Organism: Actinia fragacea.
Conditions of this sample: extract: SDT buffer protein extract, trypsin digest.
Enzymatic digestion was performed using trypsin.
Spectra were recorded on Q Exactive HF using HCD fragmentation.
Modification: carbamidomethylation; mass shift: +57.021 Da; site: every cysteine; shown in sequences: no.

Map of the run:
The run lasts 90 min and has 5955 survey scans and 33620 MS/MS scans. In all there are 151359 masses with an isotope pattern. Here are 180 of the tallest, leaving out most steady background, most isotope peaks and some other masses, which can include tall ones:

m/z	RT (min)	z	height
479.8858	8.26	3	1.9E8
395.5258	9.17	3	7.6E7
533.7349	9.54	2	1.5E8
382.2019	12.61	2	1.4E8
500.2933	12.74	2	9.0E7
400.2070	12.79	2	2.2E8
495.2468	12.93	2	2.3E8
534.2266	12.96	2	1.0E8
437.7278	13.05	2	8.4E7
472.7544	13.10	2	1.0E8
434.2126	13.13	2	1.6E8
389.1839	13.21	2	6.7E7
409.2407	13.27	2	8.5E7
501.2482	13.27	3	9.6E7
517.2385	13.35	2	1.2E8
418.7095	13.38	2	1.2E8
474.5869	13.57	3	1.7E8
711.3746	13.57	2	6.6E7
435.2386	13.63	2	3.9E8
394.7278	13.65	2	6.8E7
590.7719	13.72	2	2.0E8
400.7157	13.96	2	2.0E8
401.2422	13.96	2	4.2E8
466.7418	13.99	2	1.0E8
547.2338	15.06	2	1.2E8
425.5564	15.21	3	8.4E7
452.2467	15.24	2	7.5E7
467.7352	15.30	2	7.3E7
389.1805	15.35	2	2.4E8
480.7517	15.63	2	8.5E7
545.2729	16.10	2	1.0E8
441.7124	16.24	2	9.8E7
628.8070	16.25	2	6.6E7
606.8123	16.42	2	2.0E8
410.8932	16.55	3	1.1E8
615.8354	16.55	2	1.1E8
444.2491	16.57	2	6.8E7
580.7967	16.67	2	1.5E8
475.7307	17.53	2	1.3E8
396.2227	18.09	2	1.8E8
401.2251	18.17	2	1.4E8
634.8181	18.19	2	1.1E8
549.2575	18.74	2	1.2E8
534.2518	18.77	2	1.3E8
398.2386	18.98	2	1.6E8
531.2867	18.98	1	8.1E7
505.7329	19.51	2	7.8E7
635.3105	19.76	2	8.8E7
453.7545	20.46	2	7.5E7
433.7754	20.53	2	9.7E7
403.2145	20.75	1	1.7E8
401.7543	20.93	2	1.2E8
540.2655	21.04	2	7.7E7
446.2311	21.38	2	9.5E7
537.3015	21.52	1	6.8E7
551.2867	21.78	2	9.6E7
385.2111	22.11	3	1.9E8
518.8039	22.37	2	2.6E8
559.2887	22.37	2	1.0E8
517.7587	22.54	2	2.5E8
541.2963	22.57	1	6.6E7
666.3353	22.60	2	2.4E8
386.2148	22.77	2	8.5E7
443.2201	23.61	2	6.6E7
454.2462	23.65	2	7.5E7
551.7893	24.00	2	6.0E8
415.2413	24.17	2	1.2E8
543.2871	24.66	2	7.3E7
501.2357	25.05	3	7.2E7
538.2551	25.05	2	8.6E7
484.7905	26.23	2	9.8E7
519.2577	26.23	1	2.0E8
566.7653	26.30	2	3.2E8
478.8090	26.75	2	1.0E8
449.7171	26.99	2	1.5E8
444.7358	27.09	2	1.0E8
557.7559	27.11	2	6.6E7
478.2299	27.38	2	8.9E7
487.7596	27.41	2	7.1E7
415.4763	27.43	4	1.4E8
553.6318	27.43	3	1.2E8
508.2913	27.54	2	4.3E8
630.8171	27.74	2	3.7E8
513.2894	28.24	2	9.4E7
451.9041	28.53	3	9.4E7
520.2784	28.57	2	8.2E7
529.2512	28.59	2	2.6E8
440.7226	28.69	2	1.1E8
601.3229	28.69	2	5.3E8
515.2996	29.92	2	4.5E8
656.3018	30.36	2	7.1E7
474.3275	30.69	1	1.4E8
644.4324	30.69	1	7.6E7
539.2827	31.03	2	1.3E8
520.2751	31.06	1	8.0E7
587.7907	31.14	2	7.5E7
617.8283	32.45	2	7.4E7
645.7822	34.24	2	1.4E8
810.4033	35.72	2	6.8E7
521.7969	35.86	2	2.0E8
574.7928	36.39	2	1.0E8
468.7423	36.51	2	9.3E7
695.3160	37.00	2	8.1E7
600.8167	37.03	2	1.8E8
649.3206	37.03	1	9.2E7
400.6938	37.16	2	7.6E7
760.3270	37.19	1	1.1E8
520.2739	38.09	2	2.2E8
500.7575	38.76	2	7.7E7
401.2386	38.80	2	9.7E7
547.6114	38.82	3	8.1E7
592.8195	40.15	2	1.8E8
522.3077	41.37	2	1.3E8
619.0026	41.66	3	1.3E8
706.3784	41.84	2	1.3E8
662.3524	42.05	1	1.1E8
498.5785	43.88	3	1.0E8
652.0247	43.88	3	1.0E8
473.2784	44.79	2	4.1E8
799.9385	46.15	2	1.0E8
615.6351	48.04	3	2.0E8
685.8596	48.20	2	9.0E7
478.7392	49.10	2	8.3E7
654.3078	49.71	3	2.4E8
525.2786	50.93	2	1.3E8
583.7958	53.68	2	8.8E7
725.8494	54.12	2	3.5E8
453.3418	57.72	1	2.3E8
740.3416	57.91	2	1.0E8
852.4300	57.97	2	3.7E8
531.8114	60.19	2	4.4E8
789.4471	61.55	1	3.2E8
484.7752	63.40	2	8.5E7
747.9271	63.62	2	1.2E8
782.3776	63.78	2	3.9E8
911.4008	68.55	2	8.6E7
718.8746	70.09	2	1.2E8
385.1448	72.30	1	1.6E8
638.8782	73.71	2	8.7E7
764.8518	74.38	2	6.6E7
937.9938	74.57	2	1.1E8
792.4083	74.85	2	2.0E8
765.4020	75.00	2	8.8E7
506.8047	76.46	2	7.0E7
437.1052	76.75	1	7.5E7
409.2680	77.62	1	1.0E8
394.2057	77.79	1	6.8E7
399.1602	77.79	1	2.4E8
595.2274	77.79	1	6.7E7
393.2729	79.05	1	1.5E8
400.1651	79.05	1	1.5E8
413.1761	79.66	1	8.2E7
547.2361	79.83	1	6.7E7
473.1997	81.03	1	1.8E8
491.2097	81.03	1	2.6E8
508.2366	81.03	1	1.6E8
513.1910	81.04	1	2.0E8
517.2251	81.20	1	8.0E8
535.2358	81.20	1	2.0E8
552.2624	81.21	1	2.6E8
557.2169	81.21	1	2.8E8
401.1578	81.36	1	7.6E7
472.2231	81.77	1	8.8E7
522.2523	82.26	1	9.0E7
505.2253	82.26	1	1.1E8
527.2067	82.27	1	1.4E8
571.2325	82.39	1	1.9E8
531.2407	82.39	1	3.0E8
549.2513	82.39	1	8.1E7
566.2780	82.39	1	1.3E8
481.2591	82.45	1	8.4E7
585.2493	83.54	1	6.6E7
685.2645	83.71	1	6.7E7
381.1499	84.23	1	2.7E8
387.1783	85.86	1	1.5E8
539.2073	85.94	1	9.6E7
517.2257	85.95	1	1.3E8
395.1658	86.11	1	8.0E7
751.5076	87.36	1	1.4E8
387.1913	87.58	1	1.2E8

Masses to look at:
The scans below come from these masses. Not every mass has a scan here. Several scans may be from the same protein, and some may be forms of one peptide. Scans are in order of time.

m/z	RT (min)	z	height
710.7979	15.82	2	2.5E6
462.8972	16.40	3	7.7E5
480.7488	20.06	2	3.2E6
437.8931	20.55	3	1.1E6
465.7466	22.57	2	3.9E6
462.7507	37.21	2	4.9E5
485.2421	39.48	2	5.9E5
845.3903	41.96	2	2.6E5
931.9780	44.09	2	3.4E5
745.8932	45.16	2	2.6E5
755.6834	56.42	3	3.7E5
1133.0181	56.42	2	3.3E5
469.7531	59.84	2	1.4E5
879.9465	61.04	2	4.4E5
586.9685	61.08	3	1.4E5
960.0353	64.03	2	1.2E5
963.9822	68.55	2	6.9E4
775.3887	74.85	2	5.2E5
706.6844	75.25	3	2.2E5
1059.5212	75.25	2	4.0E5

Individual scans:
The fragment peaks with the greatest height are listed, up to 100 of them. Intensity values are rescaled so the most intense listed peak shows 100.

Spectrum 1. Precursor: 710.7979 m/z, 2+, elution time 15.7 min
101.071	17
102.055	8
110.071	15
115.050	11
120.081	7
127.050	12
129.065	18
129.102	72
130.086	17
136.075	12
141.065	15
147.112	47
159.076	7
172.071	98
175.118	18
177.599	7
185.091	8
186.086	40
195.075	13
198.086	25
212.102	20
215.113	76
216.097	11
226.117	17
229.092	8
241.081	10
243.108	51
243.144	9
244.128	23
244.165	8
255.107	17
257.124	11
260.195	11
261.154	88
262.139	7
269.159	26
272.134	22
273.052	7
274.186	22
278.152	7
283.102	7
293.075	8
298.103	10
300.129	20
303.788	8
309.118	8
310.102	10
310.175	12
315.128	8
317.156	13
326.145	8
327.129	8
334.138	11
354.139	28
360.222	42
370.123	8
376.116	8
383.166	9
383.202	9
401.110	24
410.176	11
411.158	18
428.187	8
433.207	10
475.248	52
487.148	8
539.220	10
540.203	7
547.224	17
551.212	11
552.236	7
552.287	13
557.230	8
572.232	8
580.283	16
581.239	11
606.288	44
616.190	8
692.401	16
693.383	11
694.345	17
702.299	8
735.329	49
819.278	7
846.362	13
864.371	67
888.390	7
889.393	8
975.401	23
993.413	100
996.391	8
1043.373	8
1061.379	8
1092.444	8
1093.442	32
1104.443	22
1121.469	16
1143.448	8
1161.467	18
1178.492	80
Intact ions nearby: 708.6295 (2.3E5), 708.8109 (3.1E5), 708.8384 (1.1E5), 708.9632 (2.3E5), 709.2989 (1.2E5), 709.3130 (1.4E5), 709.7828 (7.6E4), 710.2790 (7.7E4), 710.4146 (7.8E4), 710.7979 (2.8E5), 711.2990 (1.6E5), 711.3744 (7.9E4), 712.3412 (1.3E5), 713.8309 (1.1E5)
Putative peptide: GGAAGQEEDMDVNK, probable, 90%
What each peak is: y2 261.15; y1-18 129.10; y4 475.25; y1 147.11; y5 606.29; y3 360.22; b3 186.09; y2-17 244.13; y1-17 130.09; Imm-Q 101.07; b2 115.05; b4 257.12; y2-18 243.14; b11-18 1043.37; internal GQE 315.13; b11 1061.38; internal EDM 376.12; Imm-E 102.06

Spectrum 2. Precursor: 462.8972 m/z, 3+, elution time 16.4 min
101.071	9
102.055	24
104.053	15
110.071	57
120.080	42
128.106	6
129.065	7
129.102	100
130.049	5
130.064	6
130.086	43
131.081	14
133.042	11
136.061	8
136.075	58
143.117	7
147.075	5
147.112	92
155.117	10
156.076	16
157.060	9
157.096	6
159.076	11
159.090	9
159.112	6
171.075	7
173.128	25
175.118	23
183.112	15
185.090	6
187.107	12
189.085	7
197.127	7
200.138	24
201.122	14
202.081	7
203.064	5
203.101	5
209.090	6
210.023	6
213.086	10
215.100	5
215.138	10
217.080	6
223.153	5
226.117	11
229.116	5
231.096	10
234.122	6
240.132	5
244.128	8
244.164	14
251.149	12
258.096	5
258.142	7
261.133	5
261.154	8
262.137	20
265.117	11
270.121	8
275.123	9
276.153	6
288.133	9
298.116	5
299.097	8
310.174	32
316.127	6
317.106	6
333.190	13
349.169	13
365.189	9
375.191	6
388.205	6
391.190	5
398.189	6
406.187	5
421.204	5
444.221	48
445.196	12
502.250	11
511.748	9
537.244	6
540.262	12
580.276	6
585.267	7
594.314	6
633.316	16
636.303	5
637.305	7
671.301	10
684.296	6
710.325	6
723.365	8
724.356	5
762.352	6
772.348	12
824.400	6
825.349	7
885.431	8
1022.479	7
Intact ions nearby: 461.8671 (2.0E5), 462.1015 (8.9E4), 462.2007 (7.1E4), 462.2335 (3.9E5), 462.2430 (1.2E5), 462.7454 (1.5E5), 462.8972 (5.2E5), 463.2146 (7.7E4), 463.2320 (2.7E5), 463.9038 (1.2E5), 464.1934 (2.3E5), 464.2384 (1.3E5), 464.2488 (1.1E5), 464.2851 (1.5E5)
Putative peptide: NLHHITMTEYK, confident, 99%
What each peak is: y1-18 129.10; y1 147.11; Imm-Y 136.08; Imm-H 110.07; y1-17 130.09; y2 310.17; a2 200.14; Imm-E 102.06; Imm-M 104.05; y4 540.26; y6 772.35; b4 502.25; y5 671.30; b3 365.19; y8^2 511.75; y7 885.43; y8 1022.48; y9^2 580.28; internal LHH 388.21; y3-18 421.20; y2-17^2 147.08

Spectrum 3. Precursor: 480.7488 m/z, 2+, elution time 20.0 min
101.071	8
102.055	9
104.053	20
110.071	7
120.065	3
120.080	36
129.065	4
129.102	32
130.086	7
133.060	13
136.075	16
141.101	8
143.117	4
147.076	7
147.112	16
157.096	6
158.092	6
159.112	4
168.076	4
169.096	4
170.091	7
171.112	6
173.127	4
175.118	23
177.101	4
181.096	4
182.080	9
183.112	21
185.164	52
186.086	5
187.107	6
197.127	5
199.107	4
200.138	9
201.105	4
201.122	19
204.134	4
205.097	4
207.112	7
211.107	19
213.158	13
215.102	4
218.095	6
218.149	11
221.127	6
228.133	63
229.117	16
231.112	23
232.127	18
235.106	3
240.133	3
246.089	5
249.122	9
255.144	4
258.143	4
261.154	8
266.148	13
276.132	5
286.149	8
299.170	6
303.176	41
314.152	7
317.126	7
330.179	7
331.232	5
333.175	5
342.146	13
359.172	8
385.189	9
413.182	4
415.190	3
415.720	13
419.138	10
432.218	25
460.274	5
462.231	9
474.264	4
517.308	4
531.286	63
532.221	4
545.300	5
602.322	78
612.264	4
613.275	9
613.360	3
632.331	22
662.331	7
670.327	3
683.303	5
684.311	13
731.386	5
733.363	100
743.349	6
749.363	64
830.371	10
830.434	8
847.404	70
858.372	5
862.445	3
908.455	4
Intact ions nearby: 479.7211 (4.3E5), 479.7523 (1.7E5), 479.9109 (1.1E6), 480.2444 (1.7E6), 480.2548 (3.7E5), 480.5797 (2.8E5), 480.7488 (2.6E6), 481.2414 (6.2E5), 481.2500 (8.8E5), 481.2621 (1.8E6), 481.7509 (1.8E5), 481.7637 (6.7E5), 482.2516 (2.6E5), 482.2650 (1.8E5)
Putative peptide: INMAVEQR, confident, 98%
What each peak is: y6 733.36; y5 602.32; y7 847.40; b2 228.13; y4 531.29; y2 303.18; y3 432.22; y1 175.12; Imm-M 104.05; internal VE-28 201.12; b2-17 211.11; internal VE 229.12; y4^2 266.15; b3-17 342.15; y7-17 830.37; a2 200.14; Imm-E 102.06; Imm-Q 101.07; b3 359.17; y2-17 286.15; internal NMA 317.13; internal NM-28 218.10; internal AV 171.11; y1-17 158.09; internal NM 246.09; b4-17 413.18; internal AV-28 143.12; y3-17 415.19

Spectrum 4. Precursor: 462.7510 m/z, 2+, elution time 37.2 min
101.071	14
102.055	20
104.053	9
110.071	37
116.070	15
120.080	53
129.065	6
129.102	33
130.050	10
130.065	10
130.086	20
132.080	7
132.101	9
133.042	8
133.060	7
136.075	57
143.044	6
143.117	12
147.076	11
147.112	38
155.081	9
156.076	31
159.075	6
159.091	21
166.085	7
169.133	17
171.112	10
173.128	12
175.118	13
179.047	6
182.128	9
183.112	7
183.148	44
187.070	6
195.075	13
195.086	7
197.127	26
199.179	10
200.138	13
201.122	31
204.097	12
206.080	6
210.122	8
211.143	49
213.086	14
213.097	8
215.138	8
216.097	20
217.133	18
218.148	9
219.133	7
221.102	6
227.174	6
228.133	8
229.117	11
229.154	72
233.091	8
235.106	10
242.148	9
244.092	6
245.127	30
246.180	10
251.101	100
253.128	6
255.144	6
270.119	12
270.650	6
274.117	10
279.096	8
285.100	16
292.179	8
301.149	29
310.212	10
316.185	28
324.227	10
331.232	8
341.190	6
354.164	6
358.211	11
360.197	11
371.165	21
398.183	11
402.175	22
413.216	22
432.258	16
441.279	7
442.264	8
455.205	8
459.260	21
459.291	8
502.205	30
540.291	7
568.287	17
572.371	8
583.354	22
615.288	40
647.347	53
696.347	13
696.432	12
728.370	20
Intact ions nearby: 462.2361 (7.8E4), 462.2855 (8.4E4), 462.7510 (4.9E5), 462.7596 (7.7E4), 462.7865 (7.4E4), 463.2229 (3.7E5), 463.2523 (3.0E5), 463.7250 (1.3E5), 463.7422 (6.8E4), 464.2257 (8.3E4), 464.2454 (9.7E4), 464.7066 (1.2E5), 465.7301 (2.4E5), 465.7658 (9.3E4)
Putative peptide: VPLIMTGGH, confident, 99%
What each peak is: y6 615.29; Imm-H 110.07; y1 156.08; y5 502.21; b2 197.13; y8^2 413.22; y4 371.17; y7 728.37; a2 169.13; y3 270.12; b3 310.21; Imm-M 104.05; y2 213.10; y2-18 195.09

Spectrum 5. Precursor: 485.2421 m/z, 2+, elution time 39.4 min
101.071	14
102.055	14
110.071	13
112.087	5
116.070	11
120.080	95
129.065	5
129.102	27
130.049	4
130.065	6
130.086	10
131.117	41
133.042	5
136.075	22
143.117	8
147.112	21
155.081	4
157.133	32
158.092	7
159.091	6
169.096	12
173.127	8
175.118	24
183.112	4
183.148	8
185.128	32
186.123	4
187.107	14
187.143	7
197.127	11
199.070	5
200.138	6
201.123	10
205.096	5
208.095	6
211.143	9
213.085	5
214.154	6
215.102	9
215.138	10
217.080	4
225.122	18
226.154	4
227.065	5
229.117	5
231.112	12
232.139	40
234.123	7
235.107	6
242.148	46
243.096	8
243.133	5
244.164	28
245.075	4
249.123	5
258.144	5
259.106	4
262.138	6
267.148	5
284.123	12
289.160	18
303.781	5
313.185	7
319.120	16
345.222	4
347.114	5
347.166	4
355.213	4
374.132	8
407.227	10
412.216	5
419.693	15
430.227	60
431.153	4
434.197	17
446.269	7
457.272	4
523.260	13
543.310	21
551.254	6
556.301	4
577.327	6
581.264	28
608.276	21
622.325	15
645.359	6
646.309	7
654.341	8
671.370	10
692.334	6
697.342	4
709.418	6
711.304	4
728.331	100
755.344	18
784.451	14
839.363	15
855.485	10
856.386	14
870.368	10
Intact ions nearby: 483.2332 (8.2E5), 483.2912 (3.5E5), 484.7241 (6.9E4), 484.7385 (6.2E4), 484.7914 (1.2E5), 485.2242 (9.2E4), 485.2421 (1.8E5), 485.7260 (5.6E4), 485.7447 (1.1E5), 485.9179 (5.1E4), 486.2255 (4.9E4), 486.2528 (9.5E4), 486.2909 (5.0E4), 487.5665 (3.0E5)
Putative peptide: IQFFSDGR, confident, 99%
What each peak is: y6 728.33; Imm-F 120.08; b2 242.15; y2 232.14; y5 581.26; y1 175.12; b2-17 225.12; y4 434.20; y7-18^2 419.69; y7-17 839.36; Imm-Q 101.07; y7 856.39; y1-17 158.09; a2 214.15; Imm-R-17 112.09; y6-17 711.30; y3 347.17

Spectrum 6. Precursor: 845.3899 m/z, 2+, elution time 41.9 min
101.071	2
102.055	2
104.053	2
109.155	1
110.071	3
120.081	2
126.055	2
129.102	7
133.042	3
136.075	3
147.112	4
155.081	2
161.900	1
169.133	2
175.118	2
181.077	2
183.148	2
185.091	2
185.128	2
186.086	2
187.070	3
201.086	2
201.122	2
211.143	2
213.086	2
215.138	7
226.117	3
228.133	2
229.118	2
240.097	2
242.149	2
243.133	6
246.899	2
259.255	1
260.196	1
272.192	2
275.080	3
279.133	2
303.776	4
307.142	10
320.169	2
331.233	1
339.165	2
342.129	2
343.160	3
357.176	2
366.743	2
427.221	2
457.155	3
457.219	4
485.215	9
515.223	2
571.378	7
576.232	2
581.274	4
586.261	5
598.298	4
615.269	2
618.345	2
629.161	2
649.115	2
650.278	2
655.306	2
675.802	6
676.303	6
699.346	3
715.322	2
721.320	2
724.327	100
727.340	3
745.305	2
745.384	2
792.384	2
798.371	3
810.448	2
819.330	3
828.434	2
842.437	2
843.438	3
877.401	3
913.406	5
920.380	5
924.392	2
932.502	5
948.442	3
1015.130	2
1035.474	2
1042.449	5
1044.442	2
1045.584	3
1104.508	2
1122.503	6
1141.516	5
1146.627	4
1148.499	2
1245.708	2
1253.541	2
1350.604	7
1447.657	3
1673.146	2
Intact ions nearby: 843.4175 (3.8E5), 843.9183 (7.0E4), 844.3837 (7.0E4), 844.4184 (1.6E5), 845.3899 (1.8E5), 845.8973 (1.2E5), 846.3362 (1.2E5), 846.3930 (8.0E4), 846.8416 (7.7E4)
Putative peptide: LEPPMSSAGVADEVCK, confident, 99%
What each peak is: y14^2 724.33; y2 307.14; a2 215.14; y1-18 129.10; y13 1350.60; y13^2 iso1 676.30; y13^2 675.80; y11 1122.50; b2 243.13; y1 147.11; Imm-C(cam) 133.04; y9 948.44; y8 877.40; y14 1447.66; internal AD 187.07; internal GVAD 343.16; y11-18 1104.51; y5 650.28; y14-18^2 715.32; y12 1253.54; Imm-M 104.05; internal EV 229.12; Imm-E 102.06; y10 1035.47; internal EV-28 201.12; y6 721.32; b6 655.31; internal AGV 228.13

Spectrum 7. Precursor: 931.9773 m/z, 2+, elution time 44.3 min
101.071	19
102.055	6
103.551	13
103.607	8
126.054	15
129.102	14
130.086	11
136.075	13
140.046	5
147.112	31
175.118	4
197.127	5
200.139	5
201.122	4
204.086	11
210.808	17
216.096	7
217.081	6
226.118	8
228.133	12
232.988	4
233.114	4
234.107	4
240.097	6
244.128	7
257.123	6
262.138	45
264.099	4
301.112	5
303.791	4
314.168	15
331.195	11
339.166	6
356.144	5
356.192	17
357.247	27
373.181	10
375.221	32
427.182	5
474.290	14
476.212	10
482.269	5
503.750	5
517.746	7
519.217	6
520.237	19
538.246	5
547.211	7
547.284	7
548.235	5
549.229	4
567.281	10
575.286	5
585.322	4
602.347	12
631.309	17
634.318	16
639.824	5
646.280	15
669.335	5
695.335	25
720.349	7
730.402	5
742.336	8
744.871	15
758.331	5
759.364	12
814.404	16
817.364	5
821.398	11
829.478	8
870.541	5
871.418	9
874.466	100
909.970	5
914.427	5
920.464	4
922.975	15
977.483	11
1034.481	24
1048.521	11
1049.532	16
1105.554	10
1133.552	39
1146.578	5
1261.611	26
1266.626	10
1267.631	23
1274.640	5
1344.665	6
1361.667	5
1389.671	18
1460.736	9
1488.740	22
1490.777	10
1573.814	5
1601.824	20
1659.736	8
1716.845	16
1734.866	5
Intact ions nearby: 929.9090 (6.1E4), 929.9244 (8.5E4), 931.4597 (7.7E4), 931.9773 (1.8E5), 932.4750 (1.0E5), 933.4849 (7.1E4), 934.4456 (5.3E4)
Putative peptide: DTRPTSGVGYVQQVIDK, confident, 99%
What each peak is: y16^2 874.47; y2 262.14; b11 1133.55; y3 375.22; y1 147.11; b12 1261.61; b13^2 695.34; b10 1034.48; b14 1488.74; b15 1601.82; Imm-Q 101.07; b13 1389.67; b12^2 631.31; internal VQQ 356.19; b8 814.40; b16 1716.85; b14^2 744.87; precursor-18^2 922.98; y1-18 129.10; y4 474.29; Imm-Y 136.08; internal VQ 228.13; y5 602.35; y1-17 130.09; a11 1105.55; b3 373.18; y14 1490.78; b11^2 567.28; a14 1460.74; b9 871.42; y7 829.48; y2-18 244.13; b10^2 517.75; b2 217.08; internal QQ 257.12; a13 1361.67; internal VQ-28 200.14; y6 730.40; y5-17 585.32

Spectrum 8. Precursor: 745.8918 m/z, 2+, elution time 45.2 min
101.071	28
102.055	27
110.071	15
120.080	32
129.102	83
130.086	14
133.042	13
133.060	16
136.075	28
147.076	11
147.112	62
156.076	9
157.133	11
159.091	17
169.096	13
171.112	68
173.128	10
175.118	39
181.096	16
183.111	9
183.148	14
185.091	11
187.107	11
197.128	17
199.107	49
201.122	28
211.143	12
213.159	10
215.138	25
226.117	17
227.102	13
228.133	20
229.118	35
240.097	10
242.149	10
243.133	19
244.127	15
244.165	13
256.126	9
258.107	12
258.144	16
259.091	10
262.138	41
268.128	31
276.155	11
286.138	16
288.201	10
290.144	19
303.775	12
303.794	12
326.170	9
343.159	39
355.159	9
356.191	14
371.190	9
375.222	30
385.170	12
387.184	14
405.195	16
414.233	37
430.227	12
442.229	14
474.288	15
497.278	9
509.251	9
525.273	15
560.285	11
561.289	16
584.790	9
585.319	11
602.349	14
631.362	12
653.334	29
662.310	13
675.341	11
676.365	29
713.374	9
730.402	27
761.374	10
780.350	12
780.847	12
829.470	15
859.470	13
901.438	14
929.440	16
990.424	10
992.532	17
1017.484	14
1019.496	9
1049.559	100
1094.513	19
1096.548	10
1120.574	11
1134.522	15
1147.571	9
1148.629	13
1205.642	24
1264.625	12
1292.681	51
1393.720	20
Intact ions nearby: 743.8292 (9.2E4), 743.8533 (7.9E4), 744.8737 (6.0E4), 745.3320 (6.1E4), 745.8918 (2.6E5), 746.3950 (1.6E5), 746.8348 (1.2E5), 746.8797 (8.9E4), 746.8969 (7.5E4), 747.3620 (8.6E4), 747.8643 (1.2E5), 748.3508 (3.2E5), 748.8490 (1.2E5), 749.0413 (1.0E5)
Compared with scan 7, this peptide measures about 372.17 Da lighter. The peaks in common include scan 7's y1, y2, y3, y4, y5, y6 and y7. Shifted by that mass: that scan's b8 to 442.23 (b5 here), b10 to 662.31 (b7 here), b11 to 761.37 (b8 here), b13 to 1017.48 (b10 here).
Putative peptide: PTSGVGYVQQVIDK, confident, 99%
What each peak is: y9 1049.56; y1-18 129.10; a2 171.11; y1 147.11; y12 1292.68; b2 199.11; y2 262.14; b4 343.16; a5 414.23; internal ID 229.12; b3-18 268.13; y3 375.22; Imm-Q 101.07; Imm-Y 136.08; internal ID-28 201.12; y6 730.40; y11 1205.64; y13 1393.72; internal VQ 228.13; y8 992.53; b2-18 181.10; b3 286.14; a3 258.14; y7 829.47; y9^2 525.27; y2-18 244.13; y4 474.29; y1-17 130.09; b5 442.23; y5 602.35; b10 1017.48; internal VQQ 356.19; b7 662.31; y10 1148.63; y5-17 585.32; b8 761.37; internal VI 213.16; y6-17 713.37

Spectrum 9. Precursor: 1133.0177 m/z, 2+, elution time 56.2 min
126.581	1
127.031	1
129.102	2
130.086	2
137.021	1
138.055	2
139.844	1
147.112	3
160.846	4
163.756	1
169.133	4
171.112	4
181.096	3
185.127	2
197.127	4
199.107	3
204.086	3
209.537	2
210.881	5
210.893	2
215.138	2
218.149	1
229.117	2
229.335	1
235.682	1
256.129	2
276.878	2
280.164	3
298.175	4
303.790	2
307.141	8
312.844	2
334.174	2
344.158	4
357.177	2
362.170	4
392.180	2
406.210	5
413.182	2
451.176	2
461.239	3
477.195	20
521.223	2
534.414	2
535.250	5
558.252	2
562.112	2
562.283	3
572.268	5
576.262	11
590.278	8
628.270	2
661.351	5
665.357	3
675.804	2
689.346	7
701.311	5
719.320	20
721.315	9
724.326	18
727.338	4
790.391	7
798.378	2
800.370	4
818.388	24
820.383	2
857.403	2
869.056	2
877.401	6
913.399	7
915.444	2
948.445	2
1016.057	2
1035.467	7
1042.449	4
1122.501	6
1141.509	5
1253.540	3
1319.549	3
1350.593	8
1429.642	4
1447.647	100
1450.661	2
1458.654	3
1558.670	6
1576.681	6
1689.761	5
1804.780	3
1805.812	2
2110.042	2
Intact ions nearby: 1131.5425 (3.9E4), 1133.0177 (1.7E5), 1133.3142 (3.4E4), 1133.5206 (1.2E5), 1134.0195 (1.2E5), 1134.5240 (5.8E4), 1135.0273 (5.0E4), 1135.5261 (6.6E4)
Compared with scan 6, this peptide measures about 575.26 Da heavier. Recurring here: that scan's y9, y10, y11, y12, y13, y13^2, y14 and y14^2. Shifted by that mass: that scan's b2 to 818.39 (b7 here).
Putative peptide: VPTYDLEPPMSSAGVADEVCK, confident, 99%
What each peak is: y14 1447.65; b7 818.39; internal PTYDLE 719.32; internal PTYD 477.20; y14^2 724.33; b5 576.26; y6 721.32; y13 1350.59; internal PTYDL 590.28; y2 307.14; a7 790.39; b6 689.35; y10 1035.47; y11 1122.50; y15-18 1558.67; y15 1576.68; y8 877.40; a6 661.35; y3 406.21; y4 535.25; y16 1689.76; a2 169.13; y14-18 1429.64; internal PTY-18 344.16; internal VA 171.11; b7-18 800.37; b2 197.13; internal PTY 362.17; b3 298.18; internal PT-18 181.10; y12 1253.54; internal PT 199.11; y17 1804.78; b4 461.24; b3-18 280.16; y1 147.11; b5-18 558.25; internal YDL 392.18; y9 948.45; b8 915.44; y1-18 129.10; internal PPMS 413.18; internal DL 229.12; internal YDLE 521.22; y13^2 675.80; y7 820.38; y1-17 130.09

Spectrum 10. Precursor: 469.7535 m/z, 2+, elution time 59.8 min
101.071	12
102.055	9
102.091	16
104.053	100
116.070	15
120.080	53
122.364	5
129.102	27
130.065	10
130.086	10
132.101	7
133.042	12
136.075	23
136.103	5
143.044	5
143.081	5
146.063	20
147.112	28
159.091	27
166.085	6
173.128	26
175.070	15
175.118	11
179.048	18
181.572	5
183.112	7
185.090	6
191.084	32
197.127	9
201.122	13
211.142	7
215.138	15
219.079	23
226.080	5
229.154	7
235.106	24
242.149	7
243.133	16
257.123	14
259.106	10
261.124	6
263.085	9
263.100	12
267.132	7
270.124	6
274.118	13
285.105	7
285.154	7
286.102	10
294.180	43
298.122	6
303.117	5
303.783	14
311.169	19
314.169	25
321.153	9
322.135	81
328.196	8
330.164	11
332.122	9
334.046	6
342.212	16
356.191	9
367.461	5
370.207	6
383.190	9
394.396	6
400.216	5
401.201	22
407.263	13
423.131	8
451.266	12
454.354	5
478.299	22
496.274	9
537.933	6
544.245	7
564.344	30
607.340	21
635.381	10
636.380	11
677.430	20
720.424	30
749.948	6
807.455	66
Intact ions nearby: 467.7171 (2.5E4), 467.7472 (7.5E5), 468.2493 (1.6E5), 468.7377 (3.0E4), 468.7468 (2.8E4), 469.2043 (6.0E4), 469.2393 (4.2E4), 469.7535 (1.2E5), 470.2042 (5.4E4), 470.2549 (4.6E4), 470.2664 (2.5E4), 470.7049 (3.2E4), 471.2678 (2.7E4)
Putative peptide: MSLEALFK, confident, 99%
What each peak is: Imm-M 104.05; y7 807.46; Imm-F 120.08; y2 294.18; a2 191.08; y6 720.42; y1 147.11; y1-18 129.10; internal LEA 314.17; b2 219.08; y4 478.30; internal SLEA 401.20; y5 607.34; y3 407.26; internal SLE 330.16; y1-17 130.09; Imm-E 102.06

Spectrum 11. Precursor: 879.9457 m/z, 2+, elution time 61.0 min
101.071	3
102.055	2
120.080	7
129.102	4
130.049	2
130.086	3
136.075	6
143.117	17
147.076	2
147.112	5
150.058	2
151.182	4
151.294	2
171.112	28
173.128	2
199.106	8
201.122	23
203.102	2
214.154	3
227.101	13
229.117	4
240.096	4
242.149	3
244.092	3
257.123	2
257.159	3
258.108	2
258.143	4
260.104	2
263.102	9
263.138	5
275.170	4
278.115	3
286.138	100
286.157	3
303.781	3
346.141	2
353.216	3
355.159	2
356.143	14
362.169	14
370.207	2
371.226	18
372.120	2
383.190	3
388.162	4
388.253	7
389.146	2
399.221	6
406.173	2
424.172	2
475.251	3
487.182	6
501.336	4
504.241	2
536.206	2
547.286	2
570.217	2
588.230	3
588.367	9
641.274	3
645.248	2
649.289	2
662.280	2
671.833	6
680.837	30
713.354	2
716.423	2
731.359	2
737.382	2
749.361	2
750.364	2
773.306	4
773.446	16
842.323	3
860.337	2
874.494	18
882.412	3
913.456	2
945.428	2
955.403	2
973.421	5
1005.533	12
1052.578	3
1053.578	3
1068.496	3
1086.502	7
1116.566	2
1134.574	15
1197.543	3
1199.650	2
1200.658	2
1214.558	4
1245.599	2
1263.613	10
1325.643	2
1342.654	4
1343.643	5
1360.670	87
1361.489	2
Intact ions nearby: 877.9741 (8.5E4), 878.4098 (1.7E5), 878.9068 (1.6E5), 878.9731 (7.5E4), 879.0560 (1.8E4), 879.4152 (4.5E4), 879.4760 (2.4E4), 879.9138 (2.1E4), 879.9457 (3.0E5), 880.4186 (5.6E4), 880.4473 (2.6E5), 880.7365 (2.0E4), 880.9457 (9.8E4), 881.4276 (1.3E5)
Putative peptide: GLDIPEEMTGQSLLQK, confident, 99%
What each peak is: b3 286.14; y12 1360.67; y12^2 680.84; b2 171.11; internal SL 201.12; y8 874.49; y3-17 371.23; a2 143.12; y7 773.45; y10 1134.57; internal PEE 356.14; internal PE 227.10; y9 1005.53; y11 1263.61; y5 588.37; internal PE-28 199.11; y3 388.25; internal PEEM 487.18; b4 399.22; y12-18^2 671.83; y1 147.11; y12-17 1343.64; y1-18 129.10; y4 501.34; a3 258.14; internal LD 229.12; y2 275.17; y12-18 1342.65; internal LQ 242.15; internal PEEMT 588.23; internal LQ-28 214.15; Imm-Q 101.07; y2-18 257.16; y1-17 130.09; y10-18 1116.57; y11-18 1245.60; y6 716.42; Imm-E 102.06; internal PEEMTG 645.25; y13^2 737.38; internal SL-28 173.13

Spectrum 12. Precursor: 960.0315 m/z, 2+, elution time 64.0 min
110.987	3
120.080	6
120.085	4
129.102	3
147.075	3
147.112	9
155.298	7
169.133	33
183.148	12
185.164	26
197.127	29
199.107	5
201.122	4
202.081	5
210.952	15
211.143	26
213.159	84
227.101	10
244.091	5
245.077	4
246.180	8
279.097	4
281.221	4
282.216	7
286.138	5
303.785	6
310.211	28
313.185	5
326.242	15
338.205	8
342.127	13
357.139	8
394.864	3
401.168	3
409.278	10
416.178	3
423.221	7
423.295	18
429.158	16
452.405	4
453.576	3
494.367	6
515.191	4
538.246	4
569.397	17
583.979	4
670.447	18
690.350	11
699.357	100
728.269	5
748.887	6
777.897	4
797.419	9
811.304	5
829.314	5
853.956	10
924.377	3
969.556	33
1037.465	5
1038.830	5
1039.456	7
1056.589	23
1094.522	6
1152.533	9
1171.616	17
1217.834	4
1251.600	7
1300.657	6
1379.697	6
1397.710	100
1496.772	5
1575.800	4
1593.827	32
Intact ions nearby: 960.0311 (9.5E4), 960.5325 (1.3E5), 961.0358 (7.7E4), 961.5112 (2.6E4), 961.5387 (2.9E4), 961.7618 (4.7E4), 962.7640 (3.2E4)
Putative peptide: unidentified

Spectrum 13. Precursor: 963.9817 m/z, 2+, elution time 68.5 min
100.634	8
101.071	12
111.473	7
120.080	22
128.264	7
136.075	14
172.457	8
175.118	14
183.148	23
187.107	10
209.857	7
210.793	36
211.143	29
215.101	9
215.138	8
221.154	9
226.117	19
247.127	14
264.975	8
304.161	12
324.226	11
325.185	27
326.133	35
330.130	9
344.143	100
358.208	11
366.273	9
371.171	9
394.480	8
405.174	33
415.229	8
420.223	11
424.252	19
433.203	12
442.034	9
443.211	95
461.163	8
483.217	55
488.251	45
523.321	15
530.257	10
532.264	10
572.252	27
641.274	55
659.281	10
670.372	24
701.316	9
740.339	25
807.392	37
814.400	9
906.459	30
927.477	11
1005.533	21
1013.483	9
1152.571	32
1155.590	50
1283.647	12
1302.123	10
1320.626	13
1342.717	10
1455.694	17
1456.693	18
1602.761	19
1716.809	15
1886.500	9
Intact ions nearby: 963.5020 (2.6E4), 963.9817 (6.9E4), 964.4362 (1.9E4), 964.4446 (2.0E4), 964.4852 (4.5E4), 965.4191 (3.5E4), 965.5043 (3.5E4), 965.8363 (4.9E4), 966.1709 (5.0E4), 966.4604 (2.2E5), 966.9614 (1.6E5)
Putative peptide: none found

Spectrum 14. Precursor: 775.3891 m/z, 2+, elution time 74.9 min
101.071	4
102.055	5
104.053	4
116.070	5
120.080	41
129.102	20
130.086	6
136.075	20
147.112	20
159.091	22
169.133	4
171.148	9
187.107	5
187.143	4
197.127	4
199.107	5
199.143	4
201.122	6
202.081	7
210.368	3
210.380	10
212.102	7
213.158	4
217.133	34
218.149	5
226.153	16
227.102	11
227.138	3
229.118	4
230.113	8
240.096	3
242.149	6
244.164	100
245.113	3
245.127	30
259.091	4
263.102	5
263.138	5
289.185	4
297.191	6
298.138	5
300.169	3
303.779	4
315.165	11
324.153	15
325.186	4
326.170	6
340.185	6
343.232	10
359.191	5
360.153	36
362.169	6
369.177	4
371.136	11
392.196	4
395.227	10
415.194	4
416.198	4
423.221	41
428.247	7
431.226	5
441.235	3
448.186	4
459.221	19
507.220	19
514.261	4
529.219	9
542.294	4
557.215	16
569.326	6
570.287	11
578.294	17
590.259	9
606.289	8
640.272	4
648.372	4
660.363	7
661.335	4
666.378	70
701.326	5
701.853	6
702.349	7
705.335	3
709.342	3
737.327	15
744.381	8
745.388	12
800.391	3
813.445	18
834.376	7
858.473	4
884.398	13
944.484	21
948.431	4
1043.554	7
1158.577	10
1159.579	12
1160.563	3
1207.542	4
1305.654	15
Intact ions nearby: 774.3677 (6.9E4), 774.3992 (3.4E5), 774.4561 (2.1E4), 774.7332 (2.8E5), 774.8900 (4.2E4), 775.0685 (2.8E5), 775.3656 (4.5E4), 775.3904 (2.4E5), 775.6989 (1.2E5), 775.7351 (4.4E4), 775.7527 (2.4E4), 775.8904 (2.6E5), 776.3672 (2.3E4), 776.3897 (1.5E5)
Putative peptide: FPFDVMFPPEVPK, confident, 99%
What each peak is: y2 244.16; y6 666.38; internal PPEV 423.22; Imm-F 120.08; internal PFD 360.15; a2 217.13; b2 245.13; y8 944.48; y1 147.11; y1-18 129.10; b4 507.22; internal PFDV 459.22; y7 813.45; a5 578.29; y2-18 226.15; b6 737.33; internal PPE 324.15; y11 1305.65; b7 884.40; y10 iso1 1159.58; internal PE 227.10; y10 1158.58; y3 343.23; internal PFDVM 590.26; b5 606.29; y12^2 iso1 702.35; y9 1043.55; y5 569.33; internal EV-28 201.12; y12^2 701.85; y1-17 130.09; internal PEV 326.17; internal FDV 362.17; internal FD 263.10; Imm-E 102.06; internal PE-28 199.11; internal EV 229.12; y6-18 648.37; b3 392.20; Imm-M 104.05; internal VP 197.13; b10 1207.54; internal VP-28 169.13; y2-17 227.14

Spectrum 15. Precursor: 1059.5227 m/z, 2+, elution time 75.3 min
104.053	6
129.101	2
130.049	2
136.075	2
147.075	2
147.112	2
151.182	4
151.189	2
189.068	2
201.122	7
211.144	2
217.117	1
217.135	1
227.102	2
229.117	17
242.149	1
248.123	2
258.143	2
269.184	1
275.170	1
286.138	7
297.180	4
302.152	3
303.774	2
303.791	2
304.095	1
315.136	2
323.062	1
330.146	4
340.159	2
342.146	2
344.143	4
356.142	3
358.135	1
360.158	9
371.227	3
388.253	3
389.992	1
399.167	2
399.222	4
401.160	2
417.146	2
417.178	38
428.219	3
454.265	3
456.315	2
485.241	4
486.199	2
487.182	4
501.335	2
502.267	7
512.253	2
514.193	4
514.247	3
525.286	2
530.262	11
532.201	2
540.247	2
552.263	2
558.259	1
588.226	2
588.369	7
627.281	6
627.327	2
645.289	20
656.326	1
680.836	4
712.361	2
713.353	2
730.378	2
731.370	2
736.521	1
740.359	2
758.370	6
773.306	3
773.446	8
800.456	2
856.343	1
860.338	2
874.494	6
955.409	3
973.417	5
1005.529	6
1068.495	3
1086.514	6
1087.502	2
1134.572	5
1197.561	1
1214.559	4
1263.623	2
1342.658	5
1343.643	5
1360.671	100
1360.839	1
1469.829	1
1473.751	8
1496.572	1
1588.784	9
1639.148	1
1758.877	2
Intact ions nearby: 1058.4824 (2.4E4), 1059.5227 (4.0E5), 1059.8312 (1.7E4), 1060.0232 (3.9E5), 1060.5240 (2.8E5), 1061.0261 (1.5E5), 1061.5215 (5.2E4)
Against scan 11, the neutral mass is about 359.15 Da heavier. Shared peaks include scan 11's y5, y7, y8, y9, y10, y11, y12 and y12^2. Shifted by that mass: that scan's b2 to 530.26 (b5 here), b3 to 645.29 (b6 here), b4 to 758.37 (b7 here).
Putative peptide: EVMGLDIPEEMTGQSLLQK, confident, 99%
What each peak is: y12 1360.67; b4 417.18; b6 645.29; b2 229.12; b5 530.26; y14 1588.78; b3 360.16; y13 1473.75; y7 773.45; a2 201.12; y5 588.37; a5 502.27; internal GLD 286.14; b6-18 627.28; b7 758.37; y8 874.49; y9 1005.53; Imm-M 104.05; y12-17 1343.64; y12-18 1342.66; y10 1134.57; internal PEEM 487.18; y12^2 680.84; internal GLDI 399.22; internal MGL 302.15; y3-17 371.23; internal PEE 356.14; y3 388.25; y16 1758.88; internal MG 189.07; b7-18 740.36; y2-17 258.14; y11 1263.62; a7 730.38; internal IP 211.14; internal PE 227.10; y4 501.34; y1 147.11; b4-18 399.17; b5-18 512.25; b3-18 342.15; y1-18 129.10; internal PEEMT 588.23; y2 275.17; internal LQ 242.15

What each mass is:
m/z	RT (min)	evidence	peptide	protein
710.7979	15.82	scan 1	GGAAGQEEDMDVNK	Coronin (A0A6P8HXL0)
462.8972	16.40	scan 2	NLHHITMTEYK	2,3-bisphosphoglycerate-independent phosphoglycerate mutase (A0A6P8IKM3)
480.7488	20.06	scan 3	INMAVEQR	2,3-bisphosphoglycerate-independent phosphoglycerate mutase (A0A6P8IKM3)
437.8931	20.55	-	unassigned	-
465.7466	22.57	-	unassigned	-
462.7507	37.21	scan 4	VPLIMTGGH	2,3-bisphosphoglycerate-independent phosphoglycerate mutase (A0A6P8IKM3)
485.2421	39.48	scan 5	IQFFSDGR	2,3-bisphosphoglycerate-independent phosphoglycerate mutase (A0A6P8IKM3)
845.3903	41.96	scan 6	LEPPMSSAGVADEVCK	2,3-bisphosphoglycerate-independent phosphoglycerate mutase (A0A6P8IKM3)
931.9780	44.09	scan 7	DTRPTSGVGYVQQVIDK	2,3-bisphosphoglycerate-independent phosphoglycerate mutase (A0A6P8IKM3)
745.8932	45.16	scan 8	PTSGVGYVQQVIDK	2,3-bisphosphoglycerate-independent phosphoglycerate mutase (A0A6P8IKM3)
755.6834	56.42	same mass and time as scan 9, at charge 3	VPTYDLEPPMSSAGVADEVCK	2,3-bisphosphoglycerate-independent phosphoglycerate mutase (A0A6P8IKM3)
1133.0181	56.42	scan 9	VPTYDLEPPMSSAGVADEVCK	2,3-bisphosphoglycerate-independent phosphoglycerate mutase (A0A6P8IKM3)
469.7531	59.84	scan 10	MSLEALFK	Coronin (A0A6P8HXL0)
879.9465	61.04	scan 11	GLDIPEEMTGQSLLQK	2,3-bisphosphoglycerate-independent phosphoglycerate mutase (A0A6P8IKM3)
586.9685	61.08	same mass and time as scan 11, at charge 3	GLDIPEEMTGQSLLQK	2,3-bisphosphoglycerate-independent phosphoglycerate mutase (A0A6P8IKM3)
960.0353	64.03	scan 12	unassigned	-
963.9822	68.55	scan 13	unassigned	-
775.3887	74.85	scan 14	FPFDVMFPPEVPK	2,3-bisphosphoglycerate-independent phosphoglycerate mutase (A0A6P8IKM3)
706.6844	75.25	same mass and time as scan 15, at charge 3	EVMGLDIPEEMTGQSLLQK	2,3-bisphosphoglycerate-independent phosphoglycerate mutase (A0A6P8IKM3)
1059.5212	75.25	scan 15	EVMGLDIPEEMTGQSLLQK	2,3-bisphosphoglycerate-independent phosphoglycerate mutase (A0A6P8IKM3)

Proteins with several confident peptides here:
- Scans 1 and 10: 2 peptides of Coronin (LOC116293970, A0A6P8HXL0, Actinia tenebrosa). These scans cover residues 386-393 and 422-435 of its 484 residues.
- Scans 2, 3, 4, 5, 6, 7, 8, 9, 11, 14 and 15: 11 peptides of 2,3-bisphosphoglycerate-independent phosphoglycerate mutase (LOC116302246, A0A6P8IKM3, Actinia tenebrosa). These scans cover residues 86-93, 150-174, 291-301, 304-316, 367-387, 469-477 and 497-515 of its 515 residues.